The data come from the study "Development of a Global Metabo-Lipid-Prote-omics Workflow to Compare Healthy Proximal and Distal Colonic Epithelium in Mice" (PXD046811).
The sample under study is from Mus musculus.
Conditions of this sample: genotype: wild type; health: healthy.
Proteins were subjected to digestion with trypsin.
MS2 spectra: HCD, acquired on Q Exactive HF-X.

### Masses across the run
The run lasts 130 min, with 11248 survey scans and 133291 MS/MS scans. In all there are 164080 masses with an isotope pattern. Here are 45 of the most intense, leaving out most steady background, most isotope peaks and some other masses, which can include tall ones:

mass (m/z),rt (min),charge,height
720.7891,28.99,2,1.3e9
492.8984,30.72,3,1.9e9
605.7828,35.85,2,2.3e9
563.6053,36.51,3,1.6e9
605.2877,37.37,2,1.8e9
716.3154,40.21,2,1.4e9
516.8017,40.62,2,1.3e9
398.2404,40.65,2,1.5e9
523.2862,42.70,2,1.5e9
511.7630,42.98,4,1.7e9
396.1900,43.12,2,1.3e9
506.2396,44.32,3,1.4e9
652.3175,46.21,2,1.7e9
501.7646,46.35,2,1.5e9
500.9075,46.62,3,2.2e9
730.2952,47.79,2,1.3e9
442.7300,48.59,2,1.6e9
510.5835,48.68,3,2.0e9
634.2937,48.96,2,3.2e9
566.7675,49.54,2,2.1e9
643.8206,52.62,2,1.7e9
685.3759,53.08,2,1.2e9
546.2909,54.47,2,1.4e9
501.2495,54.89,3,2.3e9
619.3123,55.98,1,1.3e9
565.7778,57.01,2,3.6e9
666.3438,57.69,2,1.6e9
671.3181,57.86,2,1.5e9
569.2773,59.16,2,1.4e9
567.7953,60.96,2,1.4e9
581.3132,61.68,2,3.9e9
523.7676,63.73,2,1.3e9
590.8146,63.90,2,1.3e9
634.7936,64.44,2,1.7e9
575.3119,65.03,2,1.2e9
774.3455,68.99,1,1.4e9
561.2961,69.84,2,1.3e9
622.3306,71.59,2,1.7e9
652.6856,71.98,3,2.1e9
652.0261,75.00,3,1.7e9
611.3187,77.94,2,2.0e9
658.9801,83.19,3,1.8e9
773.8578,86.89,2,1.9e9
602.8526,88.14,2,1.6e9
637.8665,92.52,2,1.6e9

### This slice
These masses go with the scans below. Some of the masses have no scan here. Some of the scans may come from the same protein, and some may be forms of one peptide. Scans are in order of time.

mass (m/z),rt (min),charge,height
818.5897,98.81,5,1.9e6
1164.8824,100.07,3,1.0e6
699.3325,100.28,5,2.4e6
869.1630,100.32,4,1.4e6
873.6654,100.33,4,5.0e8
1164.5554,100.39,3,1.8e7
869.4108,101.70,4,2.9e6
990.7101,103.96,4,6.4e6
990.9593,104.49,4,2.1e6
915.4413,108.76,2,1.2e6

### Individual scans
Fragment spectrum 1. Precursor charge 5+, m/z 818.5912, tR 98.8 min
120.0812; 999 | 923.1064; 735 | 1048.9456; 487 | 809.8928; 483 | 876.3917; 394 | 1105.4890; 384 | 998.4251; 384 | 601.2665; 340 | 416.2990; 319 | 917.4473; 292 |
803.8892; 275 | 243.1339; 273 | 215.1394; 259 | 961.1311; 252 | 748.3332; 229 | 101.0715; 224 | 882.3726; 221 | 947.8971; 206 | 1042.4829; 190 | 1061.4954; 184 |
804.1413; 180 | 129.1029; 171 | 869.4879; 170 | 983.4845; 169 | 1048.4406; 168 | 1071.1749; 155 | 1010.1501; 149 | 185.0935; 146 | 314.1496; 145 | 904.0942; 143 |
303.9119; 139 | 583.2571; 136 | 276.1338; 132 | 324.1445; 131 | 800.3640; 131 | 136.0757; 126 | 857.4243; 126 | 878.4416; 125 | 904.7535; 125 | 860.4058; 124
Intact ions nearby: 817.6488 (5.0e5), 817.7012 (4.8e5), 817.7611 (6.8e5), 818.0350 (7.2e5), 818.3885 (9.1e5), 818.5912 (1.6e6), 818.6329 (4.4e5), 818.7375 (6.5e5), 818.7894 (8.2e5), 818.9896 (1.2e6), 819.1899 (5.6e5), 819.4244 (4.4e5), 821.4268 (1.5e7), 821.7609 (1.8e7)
Possible identities: {"C[+57.0215]PETLFQPSFIGMESAGIHETTYNSIMKC[+57.0215]DIDIRK": "toss-up, 60%", "anything else": "toss-up, 40%"}
Protein: Actin, aortic smooth muscle (Acta2, P62737) (or a close relative), if the peptide is right
What each peak is:
101.07  imm. Q
120.08  imm. F
129.10  y1-H2O
136.08  imm. Y
416.30  y3
583.26  b5-H2O
601.27  b5
748.33  b6
876.39  b7
904.75  y23^3+
1042.48  b9-H2O

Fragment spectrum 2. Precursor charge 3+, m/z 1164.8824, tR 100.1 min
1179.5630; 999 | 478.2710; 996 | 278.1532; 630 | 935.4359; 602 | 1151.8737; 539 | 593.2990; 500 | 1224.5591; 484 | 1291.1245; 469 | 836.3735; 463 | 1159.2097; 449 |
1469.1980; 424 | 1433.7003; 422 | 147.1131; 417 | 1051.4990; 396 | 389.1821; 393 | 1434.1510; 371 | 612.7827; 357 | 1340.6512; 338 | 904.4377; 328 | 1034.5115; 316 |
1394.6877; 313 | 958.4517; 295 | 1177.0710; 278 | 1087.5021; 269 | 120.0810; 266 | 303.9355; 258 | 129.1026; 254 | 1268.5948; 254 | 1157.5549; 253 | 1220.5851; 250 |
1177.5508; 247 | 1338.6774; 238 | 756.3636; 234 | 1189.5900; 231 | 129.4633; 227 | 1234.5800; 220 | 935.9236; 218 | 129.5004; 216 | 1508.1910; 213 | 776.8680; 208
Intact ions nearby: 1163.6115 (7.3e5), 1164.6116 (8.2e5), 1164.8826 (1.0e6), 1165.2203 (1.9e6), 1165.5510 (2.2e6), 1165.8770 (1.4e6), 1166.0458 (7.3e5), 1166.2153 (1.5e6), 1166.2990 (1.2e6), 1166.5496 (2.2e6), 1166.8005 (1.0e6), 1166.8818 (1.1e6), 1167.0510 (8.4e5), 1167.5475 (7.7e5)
Possible identities: {"FRC[+57.0215]PETLFQPSFIGMESAGIHETTYN[+0.9840]SIMK": "very likely, 90%"}
Protein: Actin, aortic smooth muscle (Acta2, P62737) (or a close relative)
What each peak is:
120.08  imm. F
129.10  y1-H2O
147.11  y1
278.15  y2
478.27  y4
593.30  y5
612.78  y10^2+
756.36  y6
776.87  y14^2+
904.44  b7
935.44  y17^2+
958.45  y8
1051.50  b8
1087.50  y9
1157.55  y21^2+
1159.21  precursor-NH3^3+
1179.56  b9
1224.56  y10
1508.19  b26^2+

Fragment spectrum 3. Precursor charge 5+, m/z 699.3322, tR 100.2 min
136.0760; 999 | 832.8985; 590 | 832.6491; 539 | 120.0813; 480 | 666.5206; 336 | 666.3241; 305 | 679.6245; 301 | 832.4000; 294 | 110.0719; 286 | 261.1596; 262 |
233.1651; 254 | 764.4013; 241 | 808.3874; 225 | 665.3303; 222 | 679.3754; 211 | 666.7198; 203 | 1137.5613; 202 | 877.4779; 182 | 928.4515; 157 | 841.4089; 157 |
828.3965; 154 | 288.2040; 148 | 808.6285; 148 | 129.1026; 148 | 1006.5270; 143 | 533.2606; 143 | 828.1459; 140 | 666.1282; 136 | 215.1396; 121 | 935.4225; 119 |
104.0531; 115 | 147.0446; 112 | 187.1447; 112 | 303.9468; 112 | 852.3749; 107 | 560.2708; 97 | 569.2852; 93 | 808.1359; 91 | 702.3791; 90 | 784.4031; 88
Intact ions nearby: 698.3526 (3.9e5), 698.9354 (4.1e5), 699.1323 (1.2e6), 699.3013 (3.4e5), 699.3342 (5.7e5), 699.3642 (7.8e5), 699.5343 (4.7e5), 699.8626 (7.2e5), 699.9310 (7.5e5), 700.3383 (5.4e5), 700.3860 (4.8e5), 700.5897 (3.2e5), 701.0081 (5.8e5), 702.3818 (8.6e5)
Possible identities: unassigned

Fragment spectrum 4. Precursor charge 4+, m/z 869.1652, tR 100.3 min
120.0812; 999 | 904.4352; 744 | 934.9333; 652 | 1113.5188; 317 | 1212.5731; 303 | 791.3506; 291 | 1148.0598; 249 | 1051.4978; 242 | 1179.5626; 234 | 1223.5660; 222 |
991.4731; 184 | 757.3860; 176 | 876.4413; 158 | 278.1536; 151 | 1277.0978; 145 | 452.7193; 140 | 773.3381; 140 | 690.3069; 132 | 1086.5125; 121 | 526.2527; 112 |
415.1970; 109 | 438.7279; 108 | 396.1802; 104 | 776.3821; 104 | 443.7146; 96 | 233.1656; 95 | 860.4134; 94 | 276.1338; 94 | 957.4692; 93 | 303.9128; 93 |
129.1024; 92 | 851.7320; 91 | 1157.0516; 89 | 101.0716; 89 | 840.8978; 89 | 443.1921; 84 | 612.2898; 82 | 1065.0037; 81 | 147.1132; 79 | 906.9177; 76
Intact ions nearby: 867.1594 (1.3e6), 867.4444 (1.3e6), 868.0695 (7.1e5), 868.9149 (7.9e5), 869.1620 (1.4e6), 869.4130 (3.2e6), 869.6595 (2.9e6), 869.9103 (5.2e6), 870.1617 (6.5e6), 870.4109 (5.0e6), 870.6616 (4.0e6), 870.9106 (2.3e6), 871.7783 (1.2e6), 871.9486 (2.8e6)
Compared with scan 2, this peptide measures about 18.99 Da lighter. The peaks in common include that scan's b7, b8, b9, y1 and y2. Moved by the same mass, divided by the ion's charge: that scan's y21^2+ to 1148.06.
Possible identities: {"FRC[+57.0215]PETLFQPS[-18.0106]FIGMESAGIHETTYNSIMK": "very likely, 85%", "anything else": "long shot, 15%"}
Protein: Actin, aortic smooth muscle (Acta2, P62737) (or a close relative)
What each peak is:
101.07  imm. Q
120.08  imm. F
129.10  y1-H2O
147.11  y1
276.13  internal FQ
278.15  y2
396.18  b6^2+
443.71  b7-H2O^2+
452.72  b7^2+
526.25  b8^2+
612.29  y10^2+
690.31  b5
773.34  b6-H2O
776.38  y14^2+
791.35  b6
840.90  y15^2+
876.44  a7
904.44  b7
934.93  y17^2+
957.47  y8
991.47  y18^2+
1051.50  b8
1065.00  y19^2+
1086.51  y9
1148.06  y21^2+
1179.56  b9
1223.57  y10
1277.10  y23-NH3^2+

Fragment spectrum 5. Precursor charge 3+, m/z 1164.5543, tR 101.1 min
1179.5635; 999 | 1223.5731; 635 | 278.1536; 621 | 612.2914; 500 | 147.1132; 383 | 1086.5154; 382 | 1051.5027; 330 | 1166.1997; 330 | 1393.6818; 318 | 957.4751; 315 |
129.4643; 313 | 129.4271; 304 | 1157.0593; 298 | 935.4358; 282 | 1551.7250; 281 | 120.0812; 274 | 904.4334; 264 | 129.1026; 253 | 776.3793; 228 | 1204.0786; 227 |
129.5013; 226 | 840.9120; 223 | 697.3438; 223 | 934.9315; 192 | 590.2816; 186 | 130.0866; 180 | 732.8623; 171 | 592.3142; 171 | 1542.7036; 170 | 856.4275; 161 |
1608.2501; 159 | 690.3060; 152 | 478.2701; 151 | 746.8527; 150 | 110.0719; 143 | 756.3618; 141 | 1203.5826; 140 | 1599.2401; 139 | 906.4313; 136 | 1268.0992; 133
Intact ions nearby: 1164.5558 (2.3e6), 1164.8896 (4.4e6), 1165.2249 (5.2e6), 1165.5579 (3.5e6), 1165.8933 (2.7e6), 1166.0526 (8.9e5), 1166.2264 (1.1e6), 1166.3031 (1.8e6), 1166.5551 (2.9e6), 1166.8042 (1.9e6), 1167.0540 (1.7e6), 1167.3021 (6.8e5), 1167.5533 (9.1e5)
Against scan 2, this peptide measures about 0.98 Da lighter. Recurring here: that scan's b7, b8, b9, y1, y2 and y4. Moved by the same mass, divided by the ion's charge: scan 2's y5 to 592.31, y8 to 957.48, y9 to 1086.52, y10 to 1223.57, y10^2+ to 612.29.
Possible identities: {"FRC[+57.0215]PETLFQPSFIGMESAGIHETTYNSIMK": "near certain, 99%"}
Protein: Actin, aortic smooth muscle (Acta2, P62737) (or a close relative)
What each peak is:
110.07  imm. H
120.08  imm. F
129.10  y1-H2O
130.09  y1-NH3
147.11  y1
278.15  y2
478.27  y4
590.28  b9^2+
592.31  y5
612.29  y10^2+
690.31  b5
697.34  y12^2+
732.86  y13^2+
746.85  b12-H2O^2+
776.38  y14^2+
840.91  b14^2+
856.43  y7
904.43  b7
906.43  b15^2+
934.93  y17^2+
935.44  y17^2+ iso1
957.48  y8
1051.50  b8
1086.52  y9
1157.06  y21^2+
1179.56  b9
1203.58  b21^2+
1204.08  b21^2+ iso1
1223.57  y10
1268.10  b22^2+
1393.68  y12
1542.70  b27-NH3^2+
1599.24  b28-NH3^2+

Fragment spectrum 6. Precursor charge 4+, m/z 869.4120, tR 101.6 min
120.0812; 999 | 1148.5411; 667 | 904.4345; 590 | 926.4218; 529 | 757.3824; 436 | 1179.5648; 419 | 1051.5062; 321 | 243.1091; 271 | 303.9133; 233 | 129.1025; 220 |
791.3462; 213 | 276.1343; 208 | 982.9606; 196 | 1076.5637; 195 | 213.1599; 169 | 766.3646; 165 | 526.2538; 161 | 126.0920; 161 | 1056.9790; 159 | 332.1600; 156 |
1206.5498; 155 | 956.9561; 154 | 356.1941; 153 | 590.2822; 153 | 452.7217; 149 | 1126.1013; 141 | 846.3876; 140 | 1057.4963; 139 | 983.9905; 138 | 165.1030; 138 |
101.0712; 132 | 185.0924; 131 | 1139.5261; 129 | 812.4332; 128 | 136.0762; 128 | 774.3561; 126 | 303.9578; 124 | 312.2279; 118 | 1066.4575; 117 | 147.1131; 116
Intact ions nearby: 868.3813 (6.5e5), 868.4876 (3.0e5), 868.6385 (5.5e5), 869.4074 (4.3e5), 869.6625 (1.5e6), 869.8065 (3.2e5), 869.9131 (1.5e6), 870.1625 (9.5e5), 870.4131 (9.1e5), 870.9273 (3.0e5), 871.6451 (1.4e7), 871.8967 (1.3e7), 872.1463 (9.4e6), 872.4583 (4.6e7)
Possible identities: {"FRC[+57.0215]PETLFQPSFIGMESAGIHETTYN[-17.0265]SIMK": "long shot, 35%", "anything else": "likely, 65%"}
Protein: Actin, aortic smooth muscle (Acta2, P62737) (or a close relative), if the peptide is right
What each peak is:
101.07  imm. Q
120.08  imm. F
129.10  y1-H2O
136.08  imm. Y
147.11  y1
185.09  internal PS
276.13  internal FQ
332.16  internal PSF
452.72  b7^2+
526.25  b8^2+
590.28  b9^2+
791.35  b6
904.43  b7
926.42  y17^2+
982.96  y18^2+
1051.51  b8
1139.53  y21-H2O^2+
1148.54  y21^2+
1179.56  b9
1206.55  y10

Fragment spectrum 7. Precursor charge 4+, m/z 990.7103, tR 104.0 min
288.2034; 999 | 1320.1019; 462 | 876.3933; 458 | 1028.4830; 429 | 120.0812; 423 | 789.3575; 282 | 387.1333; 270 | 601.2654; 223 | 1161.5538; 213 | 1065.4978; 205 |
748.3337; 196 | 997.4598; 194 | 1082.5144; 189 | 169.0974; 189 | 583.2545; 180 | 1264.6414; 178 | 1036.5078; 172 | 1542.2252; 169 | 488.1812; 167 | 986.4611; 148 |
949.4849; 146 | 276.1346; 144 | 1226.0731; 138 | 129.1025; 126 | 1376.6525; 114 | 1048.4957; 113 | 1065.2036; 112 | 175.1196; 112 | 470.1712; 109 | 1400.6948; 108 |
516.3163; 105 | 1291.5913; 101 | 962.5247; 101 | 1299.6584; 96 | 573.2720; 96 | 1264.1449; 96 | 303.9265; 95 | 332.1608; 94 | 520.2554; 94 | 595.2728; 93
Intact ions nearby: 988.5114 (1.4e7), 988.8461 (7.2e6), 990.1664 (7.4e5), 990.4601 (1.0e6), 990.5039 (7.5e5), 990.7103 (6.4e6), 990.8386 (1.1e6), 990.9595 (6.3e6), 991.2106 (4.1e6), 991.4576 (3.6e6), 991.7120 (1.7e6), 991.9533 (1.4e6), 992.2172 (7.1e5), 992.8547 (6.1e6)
Possible identities: {"C[+57.0215]PETLFQPSFIGMESAGIHETTYN[-17.0265]SIM[+15.9949]KC[+57.0215]DIDIR": "long shot, 20%", "C[+57.0215]PETLFQPSFIGM[+15.9949]ESAGIHETTYN[-17.0265]SIMKC[+57.0215]DIDIR": "long shot, 5%", "anything else": "likely, 75%"}
Positional isomers that this scan does not fully resolve.
Protein: Actin, aortic smooth muscle (Acta2, P62737) (or a close relative), if the peptide is right
What each peak is (best match):
120.08  imm. F
175.12  y1
276.13  internal FQ
288.20  y2
332.16  internal PSF
387.13  b3
470.17  b4-H2O
488.18  b4
516.32  y4
573.27  a5
583.25  b5-H2O
601.27  b5
748.33  b6
876.39  b7
1048.50  y8-H2O

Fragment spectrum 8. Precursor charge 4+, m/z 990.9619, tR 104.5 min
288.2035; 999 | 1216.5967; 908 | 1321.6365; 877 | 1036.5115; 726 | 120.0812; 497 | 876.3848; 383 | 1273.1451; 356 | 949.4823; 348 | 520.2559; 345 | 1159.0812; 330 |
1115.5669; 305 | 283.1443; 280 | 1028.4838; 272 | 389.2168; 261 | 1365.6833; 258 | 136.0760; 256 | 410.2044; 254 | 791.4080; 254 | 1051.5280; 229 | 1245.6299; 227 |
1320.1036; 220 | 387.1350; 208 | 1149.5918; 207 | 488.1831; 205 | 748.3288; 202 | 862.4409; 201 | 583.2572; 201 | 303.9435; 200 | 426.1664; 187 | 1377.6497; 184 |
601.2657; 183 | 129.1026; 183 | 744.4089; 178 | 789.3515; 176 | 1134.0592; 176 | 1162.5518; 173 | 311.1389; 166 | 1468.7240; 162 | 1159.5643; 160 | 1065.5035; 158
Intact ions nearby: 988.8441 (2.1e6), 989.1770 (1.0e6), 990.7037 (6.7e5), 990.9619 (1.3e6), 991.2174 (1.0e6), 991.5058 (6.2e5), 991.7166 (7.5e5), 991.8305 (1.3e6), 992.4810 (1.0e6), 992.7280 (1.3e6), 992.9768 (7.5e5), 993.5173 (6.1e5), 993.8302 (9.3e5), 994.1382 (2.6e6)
Possible identities: {"C[+57.0215]PETLFQPSFIGMESAGIHETTYNSIMKC[+57.0215]DIDIR": "toss-up, 60%", "anything else": "toss-up, 40%"}
Protein: Actin, aortic smooth muscle (Acta2, P62737) (or a close relative), if the peptide is right
What each peak is:
120.08  imm. F
136.08  imm. Y
288.20  y2
387.14  b3
488.18  b4
583.26  b5-H2O
601.27  b5
748.33  b6
876.38  b7
1162.55  y20^2+
1377.65  b12
Looks chimeric with: YFDSFGDLSSASAIMGNAK (2+), giving b2 311.14, y4 389.22, b3 426.17, y5 520.26, y8 791.41, y9 862.44, y10 949.48, y11 1036.51, y12 1149.59, y14 1321.64

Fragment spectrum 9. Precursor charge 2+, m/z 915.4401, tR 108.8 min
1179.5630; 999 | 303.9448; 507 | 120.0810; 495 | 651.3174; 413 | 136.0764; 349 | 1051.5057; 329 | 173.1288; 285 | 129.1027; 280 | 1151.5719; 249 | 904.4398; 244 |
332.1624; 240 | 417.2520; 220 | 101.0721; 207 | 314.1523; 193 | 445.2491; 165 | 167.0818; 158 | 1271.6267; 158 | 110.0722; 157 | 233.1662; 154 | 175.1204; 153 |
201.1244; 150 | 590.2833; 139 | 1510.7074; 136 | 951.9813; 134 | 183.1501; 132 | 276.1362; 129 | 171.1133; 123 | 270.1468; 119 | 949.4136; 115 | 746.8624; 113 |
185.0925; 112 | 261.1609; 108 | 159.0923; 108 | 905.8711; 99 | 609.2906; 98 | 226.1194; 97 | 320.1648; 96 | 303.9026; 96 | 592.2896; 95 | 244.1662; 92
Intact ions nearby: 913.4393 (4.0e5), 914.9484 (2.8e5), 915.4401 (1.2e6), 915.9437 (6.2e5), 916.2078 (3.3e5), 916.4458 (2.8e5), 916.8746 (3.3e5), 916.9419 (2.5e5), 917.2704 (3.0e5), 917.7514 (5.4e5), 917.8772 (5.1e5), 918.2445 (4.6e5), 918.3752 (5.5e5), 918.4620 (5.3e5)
Against scan 5, this peptide measures about 1661.78 Da lighter. Shared peaks include that scan's b7, b8, b9 and b9^2+.
Possible identities: {"FRC[+57.0215]PETLFQPSFIGM": "likely, 75%", "anything else": "long shot, 25%"}
Protein: Actin, aortic smooth muscle (Acta2, P62737) (or a close relative), if the peptide is right
What each peak is:
101.07  imm. Q
120.08  imm. F
314.15  internal PSF-H2O
320.16  y3
332.16  internal PSF
590.28  b9^2+
651.32  y6
746.86  b12-H2O^2+
904.44  b7
1051.51  b8
1151.57  a9
1179.56  b9
1510.71  b12

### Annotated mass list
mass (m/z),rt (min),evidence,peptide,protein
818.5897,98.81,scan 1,C[+57.0215]PETLFQPSFIGMESAGIHETTYNSIMKC[+57.0215]DIDIRK (uncertain),"Acta2 (or a close relative), if the peptide is right"
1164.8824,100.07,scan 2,FRC[+57.0215]PETLFQPSFIGMESAGIHETTYN[+0.9840]SIMK,Acta2 (or a close relative)
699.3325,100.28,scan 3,no label,-
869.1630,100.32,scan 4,FRC[+57.0215]PETLFQPS[-18.0106]FIGMESAGIHETTYNSIMK,Acta2 (or a close relative)
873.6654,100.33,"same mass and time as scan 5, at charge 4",FRC[+57.0215]PETLFQPSFIGMESAGIHETTYNSIMK,Acta2 (or a close relative)
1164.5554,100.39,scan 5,FRC[+57.0215]PETLFQPSFIGMESAGIHETTYNSIMK,Acta2 (or a close relative)
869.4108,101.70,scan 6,FRC[+57.0215]PETLFQPSFIGMESAGIHETTYN[-17.0265]SIMK (only a guess),"Acta2 (or a close relative), if the peptide is right"
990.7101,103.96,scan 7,C[+57.0215]PETLFQPSFIGMESAGIHETTYN[-17.0265]SIM[+15.9949]KC[+57.0215]DIDIR (only a guess),"Acta2 (or a close relative), if the peptide is right"
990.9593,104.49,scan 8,C[+57.0215]PETLFQPSFIGMESAGIHETTYNSIMKC[+57.0215]DIDIR (uncertain),"Acta2 (or a close relative), if the peptide is right"
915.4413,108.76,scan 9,FRC[+57.0215]PETLFQPSFIGM (uncertain),"Acta2 (or a close relative), if the peptide is right"